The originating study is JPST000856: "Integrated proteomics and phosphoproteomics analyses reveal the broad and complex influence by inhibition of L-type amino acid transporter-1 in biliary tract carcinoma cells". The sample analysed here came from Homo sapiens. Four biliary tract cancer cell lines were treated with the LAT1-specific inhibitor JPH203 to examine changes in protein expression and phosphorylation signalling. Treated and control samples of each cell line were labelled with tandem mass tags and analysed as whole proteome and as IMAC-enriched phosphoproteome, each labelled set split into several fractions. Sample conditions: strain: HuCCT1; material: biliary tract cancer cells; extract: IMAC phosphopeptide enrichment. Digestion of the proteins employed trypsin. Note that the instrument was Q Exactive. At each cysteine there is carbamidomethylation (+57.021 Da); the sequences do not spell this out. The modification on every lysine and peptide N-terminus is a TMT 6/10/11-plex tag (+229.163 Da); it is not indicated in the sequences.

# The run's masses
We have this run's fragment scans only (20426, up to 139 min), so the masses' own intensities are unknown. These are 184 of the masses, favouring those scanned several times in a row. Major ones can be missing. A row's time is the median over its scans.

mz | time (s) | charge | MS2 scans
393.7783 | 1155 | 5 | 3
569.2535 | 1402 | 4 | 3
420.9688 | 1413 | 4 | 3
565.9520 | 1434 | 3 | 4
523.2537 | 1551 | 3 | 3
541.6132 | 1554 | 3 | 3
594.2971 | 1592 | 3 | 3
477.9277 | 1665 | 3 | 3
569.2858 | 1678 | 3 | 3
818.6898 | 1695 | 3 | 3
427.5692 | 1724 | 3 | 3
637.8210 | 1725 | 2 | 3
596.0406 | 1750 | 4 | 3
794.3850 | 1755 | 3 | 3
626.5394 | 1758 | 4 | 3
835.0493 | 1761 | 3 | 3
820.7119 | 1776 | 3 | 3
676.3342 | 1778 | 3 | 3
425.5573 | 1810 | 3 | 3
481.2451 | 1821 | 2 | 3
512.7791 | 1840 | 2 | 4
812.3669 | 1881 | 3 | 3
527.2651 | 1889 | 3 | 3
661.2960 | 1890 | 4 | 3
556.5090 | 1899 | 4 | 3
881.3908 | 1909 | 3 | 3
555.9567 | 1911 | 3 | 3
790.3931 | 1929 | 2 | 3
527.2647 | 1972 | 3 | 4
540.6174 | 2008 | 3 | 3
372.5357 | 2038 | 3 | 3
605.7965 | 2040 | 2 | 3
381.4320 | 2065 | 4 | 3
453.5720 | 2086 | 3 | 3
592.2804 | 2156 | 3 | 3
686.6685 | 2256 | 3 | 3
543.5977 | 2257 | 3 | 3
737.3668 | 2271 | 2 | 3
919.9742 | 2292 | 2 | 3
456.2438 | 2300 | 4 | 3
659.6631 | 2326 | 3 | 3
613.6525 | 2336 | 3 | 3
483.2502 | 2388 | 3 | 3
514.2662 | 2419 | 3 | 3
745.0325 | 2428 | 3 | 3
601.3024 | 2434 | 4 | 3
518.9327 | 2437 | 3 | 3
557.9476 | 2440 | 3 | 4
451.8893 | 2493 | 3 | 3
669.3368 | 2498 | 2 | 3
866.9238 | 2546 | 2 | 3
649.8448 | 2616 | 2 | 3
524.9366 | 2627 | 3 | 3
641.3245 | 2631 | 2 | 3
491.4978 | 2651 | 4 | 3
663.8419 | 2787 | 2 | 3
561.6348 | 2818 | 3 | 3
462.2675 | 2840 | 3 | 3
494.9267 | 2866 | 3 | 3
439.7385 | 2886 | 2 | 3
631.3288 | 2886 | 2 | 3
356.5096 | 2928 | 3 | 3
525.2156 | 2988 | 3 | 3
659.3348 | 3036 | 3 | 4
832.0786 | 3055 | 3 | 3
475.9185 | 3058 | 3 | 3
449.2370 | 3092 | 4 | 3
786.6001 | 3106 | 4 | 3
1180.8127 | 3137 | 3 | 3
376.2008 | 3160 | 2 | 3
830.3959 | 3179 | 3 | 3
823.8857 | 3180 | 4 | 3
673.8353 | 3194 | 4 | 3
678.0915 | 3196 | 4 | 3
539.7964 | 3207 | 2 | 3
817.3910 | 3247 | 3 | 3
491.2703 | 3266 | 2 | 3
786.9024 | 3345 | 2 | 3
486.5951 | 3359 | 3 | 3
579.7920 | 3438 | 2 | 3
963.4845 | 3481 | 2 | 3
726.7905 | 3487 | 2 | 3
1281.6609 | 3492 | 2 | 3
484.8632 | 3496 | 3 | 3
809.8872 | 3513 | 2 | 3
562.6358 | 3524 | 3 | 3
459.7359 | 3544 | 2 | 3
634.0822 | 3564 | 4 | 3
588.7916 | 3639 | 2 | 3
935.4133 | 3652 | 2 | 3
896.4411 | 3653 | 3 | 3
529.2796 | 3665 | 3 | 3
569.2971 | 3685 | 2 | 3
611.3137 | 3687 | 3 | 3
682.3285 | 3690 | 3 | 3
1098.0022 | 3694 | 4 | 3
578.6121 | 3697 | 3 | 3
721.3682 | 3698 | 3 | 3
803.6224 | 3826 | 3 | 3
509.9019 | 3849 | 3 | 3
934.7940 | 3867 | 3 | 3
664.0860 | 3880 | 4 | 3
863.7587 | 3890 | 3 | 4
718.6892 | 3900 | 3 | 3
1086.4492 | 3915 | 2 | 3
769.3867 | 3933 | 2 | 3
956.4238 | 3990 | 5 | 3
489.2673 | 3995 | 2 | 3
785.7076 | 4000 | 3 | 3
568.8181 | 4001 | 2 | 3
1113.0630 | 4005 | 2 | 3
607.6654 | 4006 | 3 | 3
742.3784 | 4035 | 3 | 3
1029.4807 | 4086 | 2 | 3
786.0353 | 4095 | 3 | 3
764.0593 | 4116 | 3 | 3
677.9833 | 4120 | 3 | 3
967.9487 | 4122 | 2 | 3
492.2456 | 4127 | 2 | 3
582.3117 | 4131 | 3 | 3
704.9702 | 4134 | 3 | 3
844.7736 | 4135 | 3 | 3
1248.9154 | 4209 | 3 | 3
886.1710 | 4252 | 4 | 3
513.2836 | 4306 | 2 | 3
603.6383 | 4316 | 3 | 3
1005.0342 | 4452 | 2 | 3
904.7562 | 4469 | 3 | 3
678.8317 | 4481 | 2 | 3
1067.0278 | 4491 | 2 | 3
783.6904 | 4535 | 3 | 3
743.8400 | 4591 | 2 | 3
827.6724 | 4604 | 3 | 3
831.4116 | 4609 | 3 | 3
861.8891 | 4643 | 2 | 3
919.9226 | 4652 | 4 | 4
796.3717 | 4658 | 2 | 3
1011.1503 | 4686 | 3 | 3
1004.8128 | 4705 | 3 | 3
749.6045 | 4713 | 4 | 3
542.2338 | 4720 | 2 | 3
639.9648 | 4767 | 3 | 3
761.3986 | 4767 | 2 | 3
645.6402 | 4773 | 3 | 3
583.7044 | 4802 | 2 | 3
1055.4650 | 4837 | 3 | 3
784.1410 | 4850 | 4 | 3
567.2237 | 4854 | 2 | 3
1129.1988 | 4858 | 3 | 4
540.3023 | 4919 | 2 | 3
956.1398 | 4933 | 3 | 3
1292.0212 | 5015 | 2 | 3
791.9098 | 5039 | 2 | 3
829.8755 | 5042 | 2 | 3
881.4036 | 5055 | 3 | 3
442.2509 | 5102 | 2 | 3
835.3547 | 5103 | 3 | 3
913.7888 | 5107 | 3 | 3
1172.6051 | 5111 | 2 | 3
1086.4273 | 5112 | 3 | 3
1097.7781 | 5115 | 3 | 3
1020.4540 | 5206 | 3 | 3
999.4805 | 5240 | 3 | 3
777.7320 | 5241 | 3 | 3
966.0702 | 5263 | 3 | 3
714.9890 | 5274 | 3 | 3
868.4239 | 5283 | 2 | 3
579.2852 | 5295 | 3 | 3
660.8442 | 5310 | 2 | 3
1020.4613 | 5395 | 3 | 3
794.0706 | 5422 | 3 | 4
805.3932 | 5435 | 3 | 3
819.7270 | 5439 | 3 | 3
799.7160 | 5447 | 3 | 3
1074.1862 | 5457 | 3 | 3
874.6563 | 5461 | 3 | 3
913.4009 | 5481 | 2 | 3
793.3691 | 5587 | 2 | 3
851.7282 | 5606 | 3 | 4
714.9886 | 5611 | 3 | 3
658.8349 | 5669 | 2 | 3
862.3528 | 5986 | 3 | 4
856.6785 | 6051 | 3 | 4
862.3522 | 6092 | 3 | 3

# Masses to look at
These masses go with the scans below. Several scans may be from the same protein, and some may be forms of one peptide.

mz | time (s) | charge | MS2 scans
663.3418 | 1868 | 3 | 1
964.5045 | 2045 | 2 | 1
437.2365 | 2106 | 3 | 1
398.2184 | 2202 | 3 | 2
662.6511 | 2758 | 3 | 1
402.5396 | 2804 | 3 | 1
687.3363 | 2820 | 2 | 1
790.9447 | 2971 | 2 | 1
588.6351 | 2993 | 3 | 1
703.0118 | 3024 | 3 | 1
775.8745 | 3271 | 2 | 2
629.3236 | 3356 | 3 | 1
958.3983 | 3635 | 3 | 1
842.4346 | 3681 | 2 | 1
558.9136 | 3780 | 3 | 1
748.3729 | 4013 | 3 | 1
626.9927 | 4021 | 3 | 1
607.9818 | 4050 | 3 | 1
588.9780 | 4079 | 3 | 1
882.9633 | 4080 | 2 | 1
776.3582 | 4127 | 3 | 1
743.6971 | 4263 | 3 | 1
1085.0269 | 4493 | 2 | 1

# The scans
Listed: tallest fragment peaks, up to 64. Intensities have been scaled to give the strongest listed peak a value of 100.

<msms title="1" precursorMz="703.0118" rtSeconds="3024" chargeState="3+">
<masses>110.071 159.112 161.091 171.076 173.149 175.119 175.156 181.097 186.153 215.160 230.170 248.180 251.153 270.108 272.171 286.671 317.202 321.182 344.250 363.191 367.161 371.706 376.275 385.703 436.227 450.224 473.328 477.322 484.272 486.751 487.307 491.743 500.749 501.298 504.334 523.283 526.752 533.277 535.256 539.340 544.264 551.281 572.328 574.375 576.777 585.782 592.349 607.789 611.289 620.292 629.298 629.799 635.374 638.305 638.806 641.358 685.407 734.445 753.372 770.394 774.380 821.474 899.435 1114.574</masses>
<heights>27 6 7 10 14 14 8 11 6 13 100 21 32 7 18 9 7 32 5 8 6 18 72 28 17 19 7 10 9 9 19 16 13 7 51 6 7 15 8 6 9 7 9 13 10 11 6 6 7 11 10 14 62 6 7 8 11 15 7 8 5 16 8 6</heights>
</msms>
Candidates:
* RDAS[Phospho]EETSTSVMQK 99%
Interpreted peaks: 230.170 -> cleaved tag; 251.153 -> b2^2+; 286.671 -> b3^2+; 321.182 -> b4-98^2+; 376.275 -> y1; 385.703 -> b5-98^2+; 450.224 -> b6-98^2+; 484.272 -> b2-17; 487.307 -> y2-17; 500.749 -> b7-98^2+; 501.298 -> b2; 504.334 -> y2; 544.264 -> b8-98^2+; 635.374 -> y3; 638.305 -> b10-98^2+; 638.806 -> b10-98^2+ M+1; 641.358 -> b4-98; 734.445 -> y4; 770.394 -> b5-98; 821.474 -> y5; 899.435 -> b6-98

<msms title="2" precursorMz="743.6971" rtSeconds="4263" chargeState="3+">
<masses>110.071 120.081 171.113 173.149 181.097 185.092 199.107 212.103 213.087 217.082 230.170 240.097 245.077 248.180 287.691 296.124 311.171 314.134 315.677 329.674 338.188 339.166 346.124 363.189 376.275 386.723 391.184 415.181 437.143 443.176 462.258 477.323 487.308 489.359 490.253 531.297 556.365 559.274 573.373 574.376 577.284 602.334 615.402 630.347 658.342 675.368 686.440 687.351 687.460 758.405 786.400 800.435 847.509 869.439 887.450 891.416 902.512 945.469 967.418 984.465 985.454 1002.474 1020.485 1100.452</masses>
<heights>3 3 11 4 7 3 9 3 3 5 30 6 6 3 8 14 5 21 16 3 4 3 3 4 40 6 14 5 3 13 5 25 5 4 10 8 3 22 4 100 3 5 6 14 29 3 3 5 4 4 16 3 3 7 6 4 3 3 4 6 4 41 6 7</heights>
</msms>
Candidates:
* CVSVQ[Deamidated]TDPT[Phospho]DEIPTK 70%
* CVSVQTDPT[Phospho]DEIPTK picked at isotope +1 5%
Deamidation and a 13C precursor both add about 1 Da.
Interpreted peaks for the first candidate: 230.170 -> cleaved tag; 287.691 -> y3^2+; 296.124 -> int. TDP-18; 314.134 -> int. TDP; 346.124 -> int. Q[Deamidated]TD; 376.275 -> y1; 443.176 -> int. Q[Deamidated]TDP; 477.323 -> y2; 556.365 -> y3-18; 574.376 -> y3; 675.368 -> b4; 687.460 -> y4; 786.400 -> b5-18; 887.450 -> b6-18; 1002.474 -> b7-18; 1020.485 -> b7

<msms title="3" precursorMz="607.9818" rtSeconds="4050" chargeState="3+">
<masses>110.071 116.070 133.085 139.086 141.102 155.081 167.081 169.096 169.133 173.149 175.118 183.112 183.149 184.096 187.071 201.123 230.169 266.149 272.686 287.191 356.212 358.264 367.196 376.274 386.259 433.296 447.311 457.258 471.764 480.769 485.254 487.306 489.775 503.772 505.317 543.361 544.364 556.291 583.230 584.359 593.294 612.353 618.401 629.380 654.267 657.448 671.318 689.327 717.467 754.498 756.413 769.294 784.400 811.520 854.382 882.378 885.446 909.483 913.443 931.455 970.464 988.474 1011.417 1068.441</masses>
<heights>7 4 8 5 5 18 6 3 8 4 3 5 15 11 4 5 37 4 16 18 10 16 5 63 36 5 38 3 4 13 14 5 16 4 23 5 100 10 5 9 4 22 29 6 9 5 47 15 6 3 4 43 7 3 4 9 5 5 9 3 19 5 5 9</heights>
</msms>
Candidates:
* GS[Phospho]EADIEGPLPAK 99%
Interpreted peaks: 141.102 -> int. PA-28; 155.081 -> int. GP; 169.096 -> int. PA; 187.071 -> int. AD; 230.169 -> cleaved tag; 272.686 -> y3^2+; 287.191 -> b1; 356.212 -> b2-98; 358.264 -> y1-18; 376.274 -> y1; 447.311 -> y2; 485.254 -> b3-98; 544.364 -> y3; 556.291 -> b4-98; 583.230 -> b3; 654.267 -> b4; 657.448 -> y4; 671.318 -> b5-98; 754.498 -> y5; 769.294 -> b5; 784.400 -> b6-98; 811.520 -> y6; 854.382 -> a6; 882.378 -> b6; 913.443 -> b7-98; 970.464 -> b8-98; 1011.417 -> b7; 1068.441 -> b8

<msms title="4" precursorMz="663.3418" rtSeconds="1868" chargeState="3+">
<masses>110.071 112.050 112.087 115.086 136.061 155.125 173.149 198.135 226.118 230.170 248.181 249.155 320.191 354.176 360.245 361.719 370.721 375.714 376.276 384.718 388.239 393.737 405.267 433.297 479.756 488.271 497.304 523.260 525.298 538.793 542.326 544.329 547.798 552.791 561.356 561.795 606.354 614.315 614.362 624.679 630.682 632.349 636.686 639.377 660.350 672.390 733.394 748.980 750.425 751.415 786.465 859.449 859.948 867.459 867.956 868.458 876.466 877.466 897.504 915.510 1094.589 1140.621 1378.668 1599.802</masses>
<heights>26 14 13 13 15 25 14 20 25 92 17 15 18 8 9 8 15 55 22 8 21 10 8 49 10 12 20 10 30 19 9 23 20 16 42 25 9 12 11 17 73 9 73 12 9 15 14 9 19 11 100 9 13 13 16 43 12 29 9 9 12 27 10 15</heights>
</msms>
Candidates:
* GTHRS[Phospho]PQEPQQGK 99%
Interpreted peaks: 110.071 -> imm(H); 112.087 -> imm(R-17); 226.118 -> int. PQ; 230.170 -> cleaved tag; 354.176 -> int. PQQ; 360.245 -> a2; 375.714 -> b5-98^2+; 376.276 -> y1; 388.239 -> b2; 393.737 -> y5^2+; 433.297 -> y2; 488.271 -> b7-98^2+; 497.304 -> a3; 525.298 -> b3; 544.329 -> y3-17; 552.791 -> b8-98^2+; 561.356 -> y3; 630.682 -> prec-98^3+; 672.390 -> y4-17; 750.425 -> b5-98; 786.465 -> y5; 897.504 -> y6-18; 915.510 -> y6; 1140.621 -> y8

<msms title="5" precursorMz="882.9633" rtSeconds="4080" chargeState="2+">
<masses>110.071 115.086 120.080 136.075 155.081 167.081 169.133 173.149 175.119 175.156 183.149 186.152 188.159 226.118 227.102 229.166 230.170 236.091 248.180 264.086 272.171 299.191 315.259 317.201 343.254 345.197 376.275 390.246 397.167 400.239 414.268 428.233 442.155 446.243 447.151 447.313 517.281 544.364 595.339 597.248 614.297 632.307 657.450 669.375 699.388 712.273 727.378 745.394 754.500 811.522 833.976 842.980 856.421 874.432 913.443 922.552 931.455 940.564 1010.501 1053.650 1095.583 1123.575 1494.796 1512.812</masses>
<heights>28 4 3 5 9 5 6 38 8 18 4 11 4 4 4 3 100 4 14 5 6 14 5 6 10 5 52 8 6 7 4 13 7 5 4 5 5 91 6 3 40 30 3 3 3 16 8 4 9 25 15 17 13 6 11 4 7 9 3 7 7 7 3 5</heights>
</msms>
Relative to scan 3, the neutral mass is about 57.01 Da lighter. The peaks in common include scan 3's y1, y2, y3, y4, y5 and y6. Moved by the same mass: scan 3's b4 to 597.248 (b3 here), b5 to 712.273 (b4 here).
Candidates:
* S[Phospho]EADIEGPLPAK 99%
Interpreted peaks: 155.081 -> int. GP; 230.170 -> cleaved tag; 376.275 -> y1; 397.167 -> b1; 428.233 -> b2-98; 447.313 -> y2; 544.364 -> y3; 597.248 -> b3; 614.297 -> b4-98; 657.450 -> y4; 712.273 -> b4; 727.378 -> b5-98; 754.500 -> y5; 811.522 -> y6; 833.976 -> prec-98^2+; 856.421 -> b6-98; 913.443 -> b7-98; 922.552 -> y7-18; 940.564 -> y7; 1010.501 -> b8-98; 1053.650 -> y8; 1123.575 -> b9-98

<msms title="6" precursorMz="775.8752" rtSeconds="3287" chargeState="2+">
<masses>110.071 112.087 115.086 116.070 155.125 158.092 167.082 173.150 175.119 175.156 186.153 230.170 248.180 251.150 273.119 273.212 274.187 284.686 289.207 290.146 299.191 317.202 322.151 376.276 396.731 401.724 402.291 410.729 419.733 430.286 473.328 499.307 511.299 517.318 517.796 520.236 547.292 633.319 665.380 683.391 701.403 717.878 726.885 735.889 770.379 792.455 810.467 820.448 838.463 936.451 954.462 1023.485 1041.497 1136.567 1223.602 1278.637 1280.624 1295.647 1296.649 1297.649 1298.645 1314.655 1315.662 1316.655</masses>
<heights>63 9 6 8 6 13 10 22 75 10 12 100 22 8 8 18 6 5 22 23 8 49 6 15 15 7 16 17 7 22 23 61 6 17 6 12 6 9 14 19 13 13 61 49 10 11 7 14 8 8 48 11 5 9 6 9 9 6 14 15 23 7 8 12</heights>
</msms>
Candidates:
* SLS[Phospho]PSHLTEDR 85%
* SLSPS[Phospho]HLTEDR 15%
These differ only in where the modification sits.
Interpreted peaks for the first candidate: 110.071 -> imm(H); 112.087 -> imm(R-17); 158.092 -> y1-17; 175.119 -> y1; 230.170 -> cleaved tag; 251.150 -> int. HL; 273.119 -> y2-17; 289.207 -> a1; 290.146 -> y2; 317.202 -> b1; 322.151 -> int. PSH; 402.291 -> a2; 410.729 -> b6-98^2+; 430.286 -> b2; 499.307 -> b3-98; 517.796 -> b8-98^2+; 520.236 -> y4; 633.319 -> y5; 683.391 -> b5-98; 726.885 -> prec-98^2+; 770.379 -> y6; 820.448 -> b6-98; 936.451 -> y8-18; 954.462 -> y8; 1023.485 -> y9-98; 1136.567 -> y10-98

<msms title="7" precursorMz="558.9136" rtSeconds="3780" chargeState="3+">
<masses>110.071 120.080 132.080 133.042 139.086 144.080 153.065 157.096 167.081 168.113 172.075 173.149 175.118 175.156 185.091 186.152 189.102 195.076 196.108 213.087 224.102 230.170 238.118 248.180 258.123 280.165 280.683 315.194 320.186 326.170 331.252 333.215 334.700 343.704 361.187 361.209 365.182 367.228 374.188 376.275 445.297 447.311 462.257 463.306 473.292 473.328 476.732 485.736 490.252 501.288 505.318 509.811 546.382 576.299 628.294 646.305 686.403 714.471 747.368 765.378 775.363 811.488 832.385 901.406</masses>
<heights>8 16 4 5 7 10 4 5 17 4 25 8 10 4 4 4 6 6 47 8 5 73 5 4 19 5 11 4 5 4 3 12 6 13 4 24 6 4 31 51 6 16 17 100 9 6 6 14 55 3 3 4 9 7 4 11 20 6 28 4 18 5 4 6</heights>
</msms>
Candidates:
* MESS[Phospho]FGS[Phospho]PSK 60%
* MES[Phospho]SFGS[Phospho]PSK 35%
These differ only in where the modification sits.
Interpreted peaks for the first candidate: 120.080 -> imm(F); 230.170 -> cleaved tag; 280.683 -> y3^2+; 315.194 -> y4-98^2+; 333.215 -> a1; 343.704 -> y5-98^2+; 361.209 -> b1; 376.275 -> y1; 445.297 -> y2-18; 462.257 -> a2; 463.306 -> y2; 490.252 -> b2; 646.305 -> b4-98; 686.403 -> y5-98

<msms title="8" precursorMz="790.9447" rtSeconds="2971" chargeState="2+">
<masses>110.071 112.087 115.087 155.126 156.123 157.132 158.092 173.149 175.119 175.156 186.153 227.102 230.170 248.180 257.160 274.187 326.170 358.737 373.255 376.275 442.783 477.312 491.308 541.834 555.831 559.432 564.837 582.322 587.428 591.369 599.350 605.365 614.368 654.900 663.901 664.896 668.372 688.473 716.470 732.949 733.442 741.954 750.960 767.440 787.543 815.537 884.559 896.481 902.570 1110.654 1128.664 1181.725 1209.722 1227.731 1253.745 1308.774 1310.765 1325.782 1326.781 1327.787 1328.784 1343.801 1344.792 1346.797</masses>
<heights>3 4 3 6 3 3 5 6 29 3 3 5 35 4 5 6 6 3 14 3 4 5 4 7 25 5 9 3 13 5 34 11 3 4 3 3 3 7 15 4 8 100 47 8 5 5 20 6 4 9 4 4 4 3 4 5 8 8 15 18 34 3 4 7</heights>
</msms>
Candidates:
* KEVS[Phospho]PEVVR 99%
Interpreted peaks: 112.087 -> imm(R-17); 158.092 -> y1-17; 175.119 -> y1; 227.102 -> int. PE; 230.170 -> cleaved tag; 257.160 -> y2-17; 274.187 -> y2; 326.170 -> int. PEV; 373.255 -> y3; 442.783 -> b4-98^2+; 491.308 -> b5-98^2+; 555.831 -> b6-98^2+; 559.432 -> a1; 582.322 -> y5-17; 587.428 -> b1; 599.350 -> y5; 605.365 -> b7-98^2+; 654.900 -> b8-98^2+; 668.372 -> y6-98; 688.473 -> a2; 716.470 -> b2; 741.954 -> prec-98^2+; 767.440 -> y7-98; 787.543 -> a3; 815.537 -> b3; 884.559 -> b4-98; 896.481 -> y8-98; 1110.654 -> b6-98; 1209.722 -> b7-98

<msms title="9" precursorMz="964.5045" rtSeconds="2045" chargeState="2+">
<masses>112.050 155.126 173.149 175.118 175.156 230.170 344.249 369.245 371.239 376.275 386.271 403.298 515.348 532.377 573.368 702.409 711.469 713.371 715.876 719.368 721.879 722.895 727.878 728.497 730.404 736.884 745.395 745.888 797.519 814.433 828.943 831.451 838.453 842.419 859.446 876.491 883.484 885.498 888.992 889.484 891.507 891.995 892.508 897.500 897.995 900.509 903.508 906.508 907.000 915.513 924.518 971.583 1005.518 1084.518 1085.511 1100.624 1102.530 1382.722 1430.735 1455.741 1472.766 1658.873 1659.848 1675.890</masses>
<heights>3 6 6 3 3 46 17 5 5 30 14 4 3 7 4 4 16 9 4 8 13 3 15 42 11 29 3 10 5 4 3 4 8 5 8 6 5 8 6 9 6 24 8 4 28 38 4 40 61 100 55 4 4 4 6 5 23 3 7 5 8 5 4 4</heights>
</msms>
Candidates:
* RNTEESSS[Phospho]PVRK 95%
Interpreted peaks: 230.170 -> cleaved tag; 376.275 -> y1; 386.271 -> b1; 515.348 -> y2-17; 532.377 -> y2; 573.368 -> a3; 702.409 -> a4; 711.469 -> y4-17; 713.371 -> b4-17; 727.878 -> b11-98^2+; 728.497 -> y4; 730.404 -> b4; 797.519 -> y5-98; 831.451 -> a5; 842.419 -> b5-17; 859.446 -> b5; 915.513 -> prec-98^2+; 971.583 -> y7-98; 1100.624 -> y8-98; 1102.530 -> b8-98

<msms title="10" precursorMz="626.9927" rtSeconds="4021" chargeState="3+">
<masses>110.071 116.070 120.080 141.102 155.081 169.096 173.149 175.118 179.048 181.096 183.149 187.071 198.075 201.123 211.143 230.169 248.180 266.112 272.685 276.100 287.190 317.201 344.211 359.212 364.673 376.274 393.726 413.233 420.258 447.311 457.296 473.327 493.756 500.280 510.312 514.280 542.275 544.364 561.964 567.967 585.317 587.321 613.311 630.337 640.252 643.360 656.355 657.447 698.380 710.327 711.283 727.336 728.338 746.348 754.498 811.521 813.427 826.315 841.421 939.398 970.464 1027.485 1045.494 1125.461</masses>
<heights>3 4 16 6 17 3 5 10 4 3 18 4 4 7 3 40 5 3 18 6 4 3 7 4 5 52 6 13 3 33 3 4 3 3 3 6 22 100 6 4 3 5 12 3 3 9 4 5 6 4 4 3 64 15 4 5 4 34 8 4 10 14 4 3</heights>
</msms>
Relative to scan 3, the neutral mass is about 57.03 Da heavier. Recurring here: scan 3's b1, y1, y2, y3, y3^2+, y4, y5 and y6. Moved by the same mass: scan 3's b3 to 640.252 (b4 here), b4 to 711.283 (b5 here), b5 to 826.315 (b6 here), b6 to 939.398 (b7 here), b8 to 1125.461 (b9 here).
Candidates:
* GGS[Phospho]EADIEGPLPAK 99%
Interpreted peaks: 141.102 -> int. PA-28; 155.081 -> int. GP; 169.096 -> int. PA; 183.149 -> int. PL-28; 187.071 -> int. AD; 211.143 -> int. PL; 230.169 -> cleaved tag; 272.685 -> y3^2+; 287.190 -> b1; 344.211 -> b2; 376.274 -> y1; 413.233 -> b3-98; 447.311 -> y2; 542.275 -> b4-98; 544.364 -> y3; 613.311 -> b5-98; 640.252 -> b4; 657.447 -> y4; 711.283 -> b5; 728.338 -> b6-98; 754.498 -> y5; 811.521 -> y6; 826.315 -> b6; 841.421 -> b7-98; 939.398 -> b7; 970.464 -> b8-98; 1027.485 -> b9-98; 1125.461 -> b9

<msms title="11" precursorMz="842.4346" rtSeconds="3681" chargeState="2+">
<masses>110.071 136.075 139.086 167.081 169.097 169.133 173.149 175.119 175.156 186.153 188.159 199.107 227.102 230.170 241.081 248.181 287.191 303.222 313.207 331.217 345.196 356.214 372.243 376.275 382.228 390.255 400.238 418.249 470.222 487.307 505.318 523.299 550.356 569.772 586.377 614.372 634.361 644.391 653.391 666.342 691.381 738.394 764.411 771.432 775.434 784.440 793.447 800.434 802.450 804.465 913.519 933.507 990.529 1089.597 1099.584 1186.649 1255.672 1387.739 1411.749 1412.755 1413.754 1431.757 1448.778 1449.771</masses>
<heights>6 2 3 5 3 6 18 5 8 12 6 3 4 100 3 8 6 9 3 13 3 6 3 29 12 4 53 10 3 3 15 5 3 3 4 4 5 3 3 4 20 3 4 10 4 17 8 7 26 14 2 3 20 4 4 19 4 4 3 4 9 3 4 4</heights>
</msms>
Candidates:
* TS[Phospho]PVGEIGEEK 99%
Interpreted peaks: 230.170 -> cleaved tag; 303.222 -> a1; 331.217 -> b1; 376.275 -> y1; 400.238 -> b2-98; 470.222 -> a2; 487.307 -> y2-18; 505.318 -> y2; 634.361 -> y3; 691.381 -> y4; 793.447 -> prec-98^2+; 804.465 -> y5; 933.507 -> y6; 990.529 -> y7; 1089.597 -> y8; 1186.649 -> y9; 1255.672 -> y10-98

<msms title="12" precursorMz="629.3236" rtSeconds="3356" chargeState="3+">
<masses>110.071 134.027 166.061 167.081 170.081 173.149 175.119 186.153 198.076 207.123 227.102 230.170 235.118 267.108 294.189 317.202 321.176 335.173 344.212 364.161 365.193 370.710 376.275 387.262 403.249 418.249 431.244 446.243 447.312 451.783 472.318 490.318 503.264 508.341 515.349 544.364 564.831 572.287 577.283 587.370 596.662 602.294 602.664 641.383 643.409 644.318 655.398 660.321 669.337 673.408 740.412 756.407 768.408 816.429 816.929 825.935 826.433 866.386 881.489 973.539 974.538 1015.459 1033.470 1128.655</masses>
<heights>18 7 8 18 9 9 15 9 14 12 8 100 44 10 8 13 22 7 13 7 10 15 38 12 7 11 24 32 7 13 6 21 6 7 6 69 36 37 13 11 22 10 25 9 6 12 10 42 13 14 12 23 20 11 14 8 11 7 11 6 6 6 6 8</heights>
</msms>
Candidates:
* SEMT[Phospho]PEELQKR 99%
Interpreted peaks: 175.119 -> y1; 230.170 -> cleaved tag; 317.202 -> b1; 387.262 -> y4^2+; 418.249 -> a2; 446.243 -> b2; 451.783 -> y5^2+; 515.349 -> y2-17; 564.831 -> y7^2+; 577.283 -> b3; 596.662 -> prec-98^3+; 643.409 -> y3-17; 660.321 -> b4-98; 1015.459 -> b7-98; 1128.655 -> y7

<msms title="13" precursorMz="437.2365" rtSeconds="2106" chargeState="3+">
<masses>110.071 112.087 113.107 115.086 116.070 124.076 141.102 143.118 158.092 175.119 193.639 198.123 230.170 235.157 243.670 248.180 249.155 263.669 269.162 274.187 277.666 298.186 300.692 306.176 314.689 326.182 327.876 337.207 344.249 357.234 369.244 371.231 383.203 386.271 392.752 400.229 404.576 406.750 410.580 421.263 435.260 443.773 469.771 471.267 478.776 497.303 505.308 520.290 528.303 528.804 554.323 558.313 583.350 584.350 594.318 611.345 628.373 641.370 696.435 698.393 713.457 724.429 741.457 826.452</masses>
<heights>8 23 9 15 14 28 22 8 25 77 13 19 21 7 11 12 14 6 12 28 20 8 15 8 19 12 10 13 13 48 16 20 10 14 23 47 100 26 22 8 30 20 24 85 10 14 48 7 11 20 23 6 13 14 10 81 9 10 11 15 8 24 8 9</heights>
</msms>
Candidates:
* RQGGLAGS[Phospho]VR 99%
Interpreted peaks: 112.087 -> imm(R-17); 158.092 -> y1-17; 175.119 -> y1; 193.639 -> b1^2+; 230.170 -> cleaved tag; 249.155 -> b2-17^2+; 274.187 -> y2; 277.666 -> b3-17^2+; 306.176 -> b4-17^2+; 314.689 -> b4^2+; 371.231 -> b5^2+; 386.271 -> b1; 400.229 -> y4-98; 404.576 -> prec-98^3+; 406.750 -> b6^2+; 435.260 -> b7^2+; 469.771 -> b8-98^2+; 471.267 -> y5-98; 497.303 -> b2-17; 554.323 -> b3-17; 584.350 -> y6-98; 611.345 -> b4-17; 628.373 -> b4; 641.370 -> y7-98; 698.393 -> y8-98; 713.457 -> a5; 724.429 -> b5-17; 741.457 -> b5; 826.452 -> y9-98

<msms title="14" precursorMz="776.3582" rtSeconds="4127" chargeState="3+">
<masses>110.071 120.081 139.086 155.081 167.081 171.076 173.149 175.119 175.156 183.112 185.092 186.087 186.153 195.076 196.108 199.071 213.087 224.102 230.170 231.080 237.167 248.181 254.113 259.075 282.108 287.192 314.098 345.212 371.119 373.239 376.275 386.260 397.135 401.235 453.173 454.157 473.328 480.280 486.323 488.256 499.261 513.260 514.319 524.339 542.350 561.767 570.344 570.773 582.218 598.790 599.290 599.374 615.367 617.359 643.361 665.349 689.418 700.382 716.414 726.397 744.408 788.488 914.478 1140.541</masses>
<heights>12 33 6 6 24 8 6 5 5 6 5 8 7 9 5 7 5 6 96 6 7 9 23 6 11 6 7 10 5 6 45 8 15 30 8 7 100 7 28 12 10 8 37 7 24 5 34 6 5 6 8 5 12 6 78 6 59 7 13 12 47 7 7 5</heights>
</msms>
Candidates:
* GNIETTS[Phospho]EDGQVFS[Phospho]PK 65%
* GNIETT[Phospho]SEDGQVFS[Phospho]PK 30%
These differ only in where the modification sits.
Interpreted peaks for the first candidate: 120.081 -> imm(F); 186.087 -> int. GQ; 230.170 -> cleaved tag; 237.167 -> y2^2+; 287.192 -> b1; 345.212 -> y4-98^2+; 373.239 -> a2; 376.275 -> y1; 401.235 -> b2; 473.328 -> y2; 486.323 -> a3; 514.319 -> b3; 542.350 -> y3-98; 615.367 -> a4; 643.361 -> b4; 689.418 -> y4-98; 716.414 -> a5; 726.397 -> b5-18; 744.408 -> b5; 788.488 -> y5-98; 914.478 -> b7-98

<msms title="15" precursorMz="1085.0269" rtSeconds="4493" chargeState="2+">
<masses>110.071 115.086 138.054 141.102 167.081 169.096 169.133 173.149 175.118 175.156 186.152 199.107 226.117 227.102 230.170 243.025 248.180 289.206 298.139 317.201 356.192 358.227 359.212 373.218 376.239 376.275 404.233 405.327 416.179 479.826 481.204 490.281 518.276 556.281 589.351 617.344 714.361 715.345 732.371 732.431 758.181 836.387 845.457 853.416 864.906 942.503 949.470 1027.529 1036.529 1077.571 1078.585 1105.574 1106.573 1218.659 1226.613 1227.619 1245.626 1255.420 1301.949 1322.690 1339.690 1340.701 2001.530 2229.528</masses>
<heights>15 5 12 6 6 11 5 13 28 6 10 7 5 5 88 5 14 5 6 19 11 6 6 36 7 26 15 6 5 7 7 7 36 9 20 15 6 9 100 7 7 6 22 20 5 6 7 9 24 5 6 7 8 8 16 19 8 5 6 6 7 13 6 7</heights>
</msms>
Candidates:
* SSNVDLPYIPAENS[Phospho]PTR 99%
Interpreted peaks: 141.102 -> int. PA-28; 169.096 -> int. PA; 175.118 -> y1; 199.107 -> int. PT; 230.170 -> cleaved tag; 289.206 -> a1; 298.139 -> int. PAE; 317.201 -> b1; 356.192 -> y3-17; 373.218 -> y3; 376.239 -> a2; 404.233 -> b2; 416.179 -> int. SNVD; 490.281 -> a3; 518.276 -> b3; 556.281 -> y5-98; 589.351 -> a4; 617.344 -> b4; 714.361 -> b5-18; 715.345 -> b5-17; 732.371 -> b5; 845.457 -> b6; 853.416 -> y8-98; 942.503 -> b7; 1077.571 -> a8; 1105.574 -> b8; 1106.573 -> b8 M+1; 1218.659 -> b9; 1226.613 -> y11-98; 1227.619 -> y11-98 M+1; 1339.690 -> y12-98

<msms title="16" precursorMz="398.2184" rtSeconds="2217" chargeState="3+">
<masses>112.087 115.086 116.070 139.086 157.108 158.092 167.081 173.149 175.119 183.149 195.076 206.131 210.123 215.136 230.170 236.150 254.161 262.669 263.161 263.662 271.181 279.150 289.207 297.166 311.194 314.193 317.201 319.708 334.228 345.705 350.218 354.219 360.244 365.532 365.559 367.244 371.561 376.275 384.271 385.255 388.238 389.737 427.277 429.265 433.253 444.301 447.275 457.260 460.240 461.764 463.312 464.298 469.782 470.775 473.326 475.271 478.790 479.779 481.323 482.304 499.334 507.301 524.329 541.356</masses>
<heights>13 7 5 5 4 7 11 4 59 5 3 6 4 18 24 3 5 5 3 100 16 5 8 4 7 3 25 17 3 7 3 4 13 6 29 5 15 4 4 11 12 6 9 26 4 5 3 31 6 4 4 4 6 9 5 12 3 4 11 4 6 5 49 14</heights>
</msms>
Candidates:
* TLPRS[Phospho]GPR 90%
Interpreted peaks: 112.087 -> imm(R-17); 157.108 -> y1-18; 158.092 -> y1-17; 175.119 -> y1; 230.170 -> cleaved tag; 254.161 -> y2-18; 365.559 -> prec-98^3+; 444.301 -> b2; 541.356 -> b3

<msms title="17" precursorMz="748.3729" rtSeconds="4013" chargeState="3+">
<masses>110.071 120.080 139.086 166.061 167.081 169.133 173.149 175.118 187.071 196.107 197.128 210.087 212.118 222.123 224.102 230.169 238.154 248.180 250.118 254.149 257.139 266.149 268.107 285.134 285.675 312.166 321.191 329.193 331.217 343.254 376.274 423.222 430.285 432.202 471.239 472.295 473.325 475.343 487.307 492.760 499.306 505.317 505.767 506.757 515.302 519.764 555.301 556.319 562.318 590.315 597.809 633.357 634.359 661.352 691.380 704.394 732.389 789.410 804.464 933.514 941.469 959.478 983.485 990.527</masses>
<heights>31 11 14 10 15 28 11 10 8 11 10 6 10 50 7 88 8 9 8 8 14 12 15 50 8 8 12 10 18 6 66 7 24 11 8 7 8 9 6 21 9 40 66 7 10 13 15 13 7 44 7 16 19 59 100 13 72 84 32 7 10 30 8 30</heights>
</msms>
Compared with scan 11, this peptide measures about 559.24 Da heavier. The peaks in common include that scan's b1, y1, y2, y3, y4, y5, y6 and y7.
Candidates:
* TVCAAGTS[Phospho]PVGEIGEEK 85%
* TVCAAGT[Phospho]SPVGEIGEEK 15%
These differ only in where the modification sits.
Interpreted peaks for the first candidate: 169.133 -> int. PV-28; 187.071 -> int. GE; 197.128 -> int. PV; 230.169 -> cleaved tag; 254.149 -> int. PVG; 331.217 -> b1; 376.274 -> y1; 430.285 -> b2; 487.307 -> y2-18; 505.317 -> y2; 562.318 -> a3; 590.315 -> b3; 633.357 -> a4; 634.359 -> y3; 661.352 -> b4; 691.380 -> y4; 704.394 -> a5; 732.389 -> b5; 789.410 -> b6; 804.464 -> y5; 933.514 -> y6; 959.478 -> b8-98; 990.527 -> y7

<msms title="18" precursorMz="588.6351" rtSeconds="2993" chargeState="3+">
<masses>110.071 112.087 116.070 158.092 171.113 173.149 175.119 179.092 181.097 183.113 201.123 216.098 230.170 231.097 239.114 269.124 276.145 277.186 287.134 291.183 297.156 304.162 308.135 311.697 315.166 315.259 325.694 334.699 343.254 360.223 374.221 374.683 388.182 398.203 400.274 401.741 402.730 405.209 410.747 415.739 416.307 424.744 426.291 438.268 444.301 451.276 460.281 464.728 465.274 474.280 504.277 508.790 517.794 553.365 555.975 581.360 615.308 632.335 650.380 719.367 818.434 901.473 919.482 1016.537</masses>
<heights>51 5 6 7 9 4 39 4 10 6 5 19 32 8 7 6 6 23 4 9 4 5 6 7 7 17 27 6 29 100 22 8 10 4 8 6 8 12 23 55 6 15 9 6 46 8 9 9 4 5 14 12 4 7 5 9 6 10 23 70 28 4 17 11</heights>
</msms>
Candidates:
* ITHS[Phospho]PTVSQVTER 99%
Interpreted peaks: 110.071 -> imm(H); 112.087 -> imm(R-17); 158.092 -> y1-17; 175.119 -> y1; 183.113 -> int. TV-18; 201.123 -> int. TV; 216.098 -> int. SQ; 230.170 -> cleaved tag; 231.097 -> int. TE; 239.114 -> int. TH; 287.134 -> y2-17; 291.183 -> b3^2+; 297.156 -> int. VSQ-18; 304.162 -> y2; 315.166 -> int. VSQ; 315.259 -> a1; 325.694 -> b4-98^2+; 343.254 -> b1; 374.221 -> b5-98^2+; 374.683 -> b4^2+; 388.182 -> y3-17; 405.209 -> y3; 416.307 -> a2; 424.744 -> b6-98^2+; 426.291 -> b2-18; 444.301 -> b2; 464.728 -> b6-18^2+; 474.280 -> b7-98^2+; 504.277 -> y4; 517.794 -> b8-98^2+; 553.365 -> a3; 555.975 -> prec-98^3+; 581.360 -> b3; 615.308 -> y5-17; 632.335 -> y5; 650.380 -> b4-98; 719.367 -> y6; 818.434 -> y7; 901.473 -> y8-18; 919.482 -> y8; 1016.537 -> y9

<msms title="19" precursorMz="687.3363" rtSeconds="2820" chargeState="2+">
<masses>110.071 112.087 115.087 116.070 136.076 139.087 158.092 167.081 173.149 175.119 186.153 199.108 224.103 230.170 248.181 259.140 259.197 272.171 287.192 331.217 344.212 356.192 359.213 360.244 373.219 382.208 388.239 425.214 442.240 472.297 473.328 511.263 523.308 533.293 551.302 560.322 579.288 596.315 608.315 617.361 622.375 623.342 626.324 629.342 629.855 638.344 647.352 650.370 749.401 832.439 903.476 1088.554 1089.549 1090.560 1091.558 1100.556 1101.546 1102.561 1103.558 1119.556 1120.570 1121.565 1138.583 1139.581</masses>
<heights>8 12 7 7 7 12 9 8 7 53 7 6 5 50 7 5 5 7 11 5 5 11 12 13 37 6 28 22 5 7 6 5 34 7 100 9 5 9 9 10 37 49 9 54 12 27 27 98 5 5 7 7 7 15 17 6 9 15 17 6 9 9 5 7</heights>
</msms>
Candidates:
* GTYVPSS[Phospho]PTR 95%
* GTYVPS[Phospho]SPTR 5%
These differ only in where the modification sits.
Interpreted peaks for the first candidate: 112.087 -> imm(R-17); 136.076 -> imm(Y); 158.092 -> y1-17; 175.119 -> y1; 199.108 -> int. PT; 230.170 -> cleaved tag; 259.140 -> y2-17; 259.197 -> a1; 287.192 -> b1; 356.192 -> y3-17; 360.244 -> a2; 373.219 -> y3; 388.239 -> b2; 442.240 -> y4-98; 523.308 -> a3; 533.293 -> b3-18; 551.302 -> b3; 622.375 -> a4; 626.324 -> y6-98; 638.344 -> prec-98^2+; 650.370 -> b4; 903.476 -> b7-98

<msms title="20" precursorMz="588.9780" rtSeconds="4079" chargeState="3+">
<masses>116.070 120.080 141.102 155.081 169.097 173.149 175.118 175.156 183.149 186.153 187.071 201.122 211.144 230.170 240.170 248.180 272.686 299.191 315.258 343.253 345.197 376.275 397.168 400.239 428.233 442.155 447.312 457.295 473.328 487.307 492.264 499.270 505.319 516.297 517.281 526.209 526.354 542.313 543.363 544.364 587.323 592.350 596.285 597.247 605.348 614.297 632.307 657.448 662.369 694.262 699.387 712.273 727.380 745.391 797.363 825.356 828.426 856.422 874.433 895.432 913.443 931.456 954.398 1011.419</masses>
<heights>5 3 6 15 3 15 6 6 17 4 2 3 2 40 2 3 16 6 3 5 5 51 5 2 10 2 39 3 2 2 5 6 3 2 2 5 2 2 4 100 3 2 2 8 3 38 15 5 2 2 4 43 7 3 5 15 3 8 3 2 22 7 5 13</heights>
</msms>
Same neutral mass as scan 5, at another charge and at about the same time. Recurring here: that scan's b1, b3, b4, y1, y2, y3 and y4.
Candidates:
* S[Phospho]EADIEGPLPAK 99%
Interpreted peaks: 141.102 -> int. PA-28; 155.081 -> int. GP; 169.097 -> int. PA; 183.149 -> int. PL-28; 187.071 -> int. AD; 211.144 -> int. PL; 230.170 -> cleaved tag; 272.686 -> y3^2+; 376.275 -> y1; 397.168 -> b1; 428.233 -> b2-98; 447.312 -> y2; 499.270 -> b3-98; 526.209 -> b2; 526.354 -> y3-18; 544.364 -> y3; 597.247 -> b3; 614.297 -> b4-98; 657.448 -> y4; 694.262 -> b4-18; 712.273 -> b4; 727.380 -> b5-98; 797.363 -> a5; 825.356 -> b5; 856.422 -> b6-98; 913.443 -> b7-98; 954.398 -> b6; 1011.419 -> b7

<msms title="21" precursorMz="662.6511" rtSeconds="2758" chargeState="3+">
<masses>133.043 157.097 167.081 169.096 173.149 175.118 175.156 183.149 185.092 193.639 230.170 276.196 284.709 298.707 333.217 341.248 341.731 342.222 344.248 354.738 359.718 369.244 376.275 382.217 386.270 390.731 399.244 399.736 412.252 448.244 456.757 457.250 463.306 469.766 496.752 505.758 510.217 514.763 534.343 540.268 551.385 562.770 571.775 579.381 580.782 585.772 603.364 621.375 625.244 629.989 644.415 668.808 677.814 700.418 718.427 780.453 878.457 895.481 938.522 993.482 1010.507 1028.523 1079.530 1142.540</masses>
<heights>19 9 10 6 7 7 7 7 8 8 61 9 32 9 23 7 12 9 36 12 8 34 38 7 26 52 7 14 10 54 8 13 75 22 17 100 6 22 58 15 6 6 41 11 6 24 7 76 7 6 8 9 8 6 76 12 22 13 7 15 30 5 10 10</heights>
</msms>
Candidates:
* RPIS[Phospho]DDDCPSASK 99%
Interpreted peaks: 133.043 -> imm(C(cam)); 157.097 -> int. PS-28; 167.081 -> int. PS-18; 185.092 -> int. PS; 193.639 -> b1^2+; 230.170 -> cleaved tag; 298.707 -> b3^2+; 333.217 -> b4-98^2+; 359.718 -> y5^2+; 376.275 -> y1; 386.270 -> b1; 390.731 -> b5-98^2+; 448.244 -> b6-98^2+; 463.306 -> y2; 505.758 -> b7-98^2+; 534.343 -> y3; 579.381 -> b3-17; 585.772 -> b8-98^2+; 603.364 -> y4-18; 621.375 -> y4; 629.989 -> prec-98^3+; 677.814 -> b10-98^2+; 700.418 -> y5-18; 718.427 -> y5; 780.453 -> b5-98; 878.457 -> y6; 895.481 -> b6-98; 993.482 -> y7; 1010.507 -> b7-98

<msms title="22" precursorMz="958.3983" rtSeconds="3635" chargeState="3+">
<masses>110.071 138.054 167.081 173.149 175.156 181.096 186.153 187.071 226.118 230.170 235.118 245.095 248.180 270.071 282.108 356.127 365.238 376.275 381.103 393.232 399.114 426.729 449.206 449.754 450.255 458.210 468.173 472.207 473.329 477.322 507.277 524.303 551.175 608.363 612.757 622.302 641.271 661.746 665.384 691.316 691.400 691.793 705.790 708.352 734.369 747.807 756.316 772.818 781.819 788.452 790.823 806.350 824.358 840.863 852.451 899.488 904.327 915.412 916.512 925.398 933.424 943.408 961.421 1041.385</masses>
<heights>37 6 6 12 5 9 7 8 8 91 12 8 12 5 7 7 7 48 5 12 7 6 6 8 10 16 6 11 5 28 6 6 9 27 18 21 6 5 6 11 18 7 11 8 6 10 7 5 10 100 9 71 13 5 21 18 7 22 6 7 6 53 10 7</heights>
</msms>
Candidates:
* YGGDS[Phospho]DHPS[Phospho]DGETSVQPM[Oxidation]MTK 85%
* YGGDS[Phospho]DHPSDGETS[Phospho]VQPM[Oxidation]MTK 5%
These differ only in where the modification sits.
Interpreted peaks for the first candidate: 110.071 -> imm(H); 187.071 -> int. GE; 226.118 -> int. QP; 230.170 -> cleaved tag; 235.118 -> int. HP; 245.095 -> int. PM[Oxidation]; 365.238 -> a1; 376.275 -> y1; 393.232 -> b1; 426.729 -> y5^2+; 450.255 -> b2; 472.207 -> b7-98^2+; 477.322 -> y2; 507.277 -> b3; 608.363 -> y3; 622.302 -> b4; 661.746 -> b10-98^2+; 691.316 -> b5-98; 691.400 -> y4-64; 788.452 -> y5-64; 806.350 -> b6-98; 852.451 -> y5; 904.327 -> b6; 916.512 -> y6-64; 943.408 -> b7-98; 1041.385 -> b7

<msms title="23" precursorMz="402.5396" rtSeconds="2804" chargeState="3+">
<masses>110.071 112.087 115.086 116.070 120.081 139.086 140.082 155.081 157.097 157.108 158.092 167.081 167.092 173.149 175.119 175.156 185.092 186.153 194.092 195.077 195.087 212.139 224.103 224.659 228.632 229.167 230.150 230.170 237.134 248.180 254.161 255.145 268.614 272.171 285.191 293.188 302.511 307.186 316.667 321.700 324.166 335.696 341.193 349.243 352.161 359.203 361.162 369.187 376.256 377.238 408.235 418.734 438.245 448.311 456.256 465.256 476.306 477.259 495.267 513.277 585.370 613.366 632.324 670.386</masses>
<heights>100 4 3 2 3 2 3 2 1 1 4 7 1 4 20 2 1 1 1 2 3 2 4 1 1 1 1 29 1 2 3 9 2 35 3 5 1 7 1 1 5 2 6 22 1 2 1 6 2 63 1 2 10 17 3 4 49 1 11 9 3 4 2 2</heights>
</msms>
Candidates:
* FVHGPS[Phospho]PR 99%
Interpreted peaks: 110.071 -> imm(H); 112.087 -> imm(R-17); 120.081 -> imm(F); 155.081 -> int. GP; 157.108 -> y1-18; 158.092 -> y1-17; 167.092 -> int. HG-28; 175.119 -> y1; 195.087 -> int. HG; 230.170 -> cleaved tag; 237.134 -> int. VH; 254.161 -> y2-18; 255.145 -> y2-17; 268.614 -> y4^2+; 272.171 -> y2; 307.186 -> b3^2+; 316.667 -> y6-98^2+; 335.696 -> b4^2+; 341.193 -> y3-98; 349.243 -> a1; 377.238 -> b1; 418.734 -> b6-98^2+; 438.245 -> y4-98; 448.311 -> a2; 476.306 -> b2; 495.267 -> y5-98; 585.370 -> a3; 613.366 -> b3; 632.324 -> y6-98; 670.386 -> b4

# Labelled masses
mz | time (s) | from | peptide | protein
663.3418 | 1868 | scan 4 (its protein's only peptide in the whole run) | GTHRS[Phospho]PQEPQQGK | LIME1 (rests on one peptide)
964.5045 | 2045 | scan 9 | RNTEESSS[Phospho]PVRK | ZC3H13
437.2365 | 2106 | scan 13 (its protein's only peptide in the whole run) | RQGGLAGS[Phospho]VR | CAVIN3 (rests on one peptide)
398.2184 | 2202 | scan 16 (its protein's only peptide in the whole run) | TLPRS[Phospho]GPR | COL12A1 (rests on one peptide)
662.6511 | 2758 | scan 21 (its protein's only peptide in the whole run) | RPIS[Phospho]DDDCPSASK | UHRF2 (rests on one peptide)
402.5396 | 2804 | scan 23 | FVHGPS[Phospho]PR | ZC3H13
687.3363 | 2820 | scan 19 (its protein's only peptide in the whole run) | GTYVPSS[Phospho]PTR (site uncertain) | WIPI2 (rests on one peptide)
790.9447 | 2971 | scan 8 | KEVS[Phospho]PEVVR | ZC3H13
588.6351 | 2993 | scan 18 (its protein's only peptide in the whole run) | ITHS[Phospho]PTVSQVTER | ANK1 (rests on one peptide)
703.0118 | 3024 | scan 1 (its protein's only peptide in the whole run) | RDAS[Phospho]EETSTSVMQK | SMG9 (rests on one peptide)
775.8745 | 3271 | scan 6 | SLS[Phospho]PSHLTEDR (site uncertain) | ZC3H13
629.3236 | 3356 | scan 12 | SEMT[Phospho]PEELQKR | SNRPD2
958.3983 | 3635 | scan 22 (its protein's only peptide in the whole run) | YGGDS[Phospho]DHPS[Phospho]DGETSVQPM[Oxidation]MTK (site uncertain) | DGCR8 (rests on one peptide)
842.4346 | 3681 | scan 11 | TS[Phospho]PVGEIGEEK | SON
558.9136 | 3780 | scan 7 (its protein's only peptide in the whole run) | MESS[Phospho]FGS[Phospho]PSK (site uncertain) | ATF7IP (rests on one peptide)
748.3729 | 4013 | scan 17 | TVCAAGTS[Phospho]PVGEIGEEK (site uncertain) | SON
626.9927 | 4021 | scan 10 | GGS[Phospho]EADIEGPLPAK | SON
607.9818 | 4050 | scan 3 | GS[Phospho]EADIEGPLPAK | SON
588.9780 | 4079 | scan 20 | S[Phospho]EADIEGPLPAK | SON
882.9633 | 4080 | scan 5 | S[Phospho]EADIEGPLPAK | SON
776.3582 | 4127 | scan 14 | GNIETTS[Phospho]EDGQVFS[Phospho]PK (site uncertain) | ZC3H13
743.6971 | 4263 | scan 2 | CVSVQ[Deamidated]TDPT[Phospho]DEIPTK (uncertain) | SON, if the peptide is right
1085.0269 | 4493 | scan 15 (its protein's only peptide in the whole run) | SSNVDLPYIPAENS[Phospho]PTR | DDX42 (rests on one peptide)

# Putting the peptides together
- Scans 3, 5, 10, 11, 17 and 20: 5 peptides of Protein SON (SON, P18583). These scans cover residues 1549-1565 and 1649-1662 of its 2426 residues. Scan 2 may belong here too.
- Scans 6, 8, 9, 14 and 23: 5 peptides of Zinc finger CCCH domain-containing protein 13 (ZC3H13, Q5T200). These scans cover residues 59-66, 103-114, 195-203, 875-885 and 980-995 of its 1668 residues.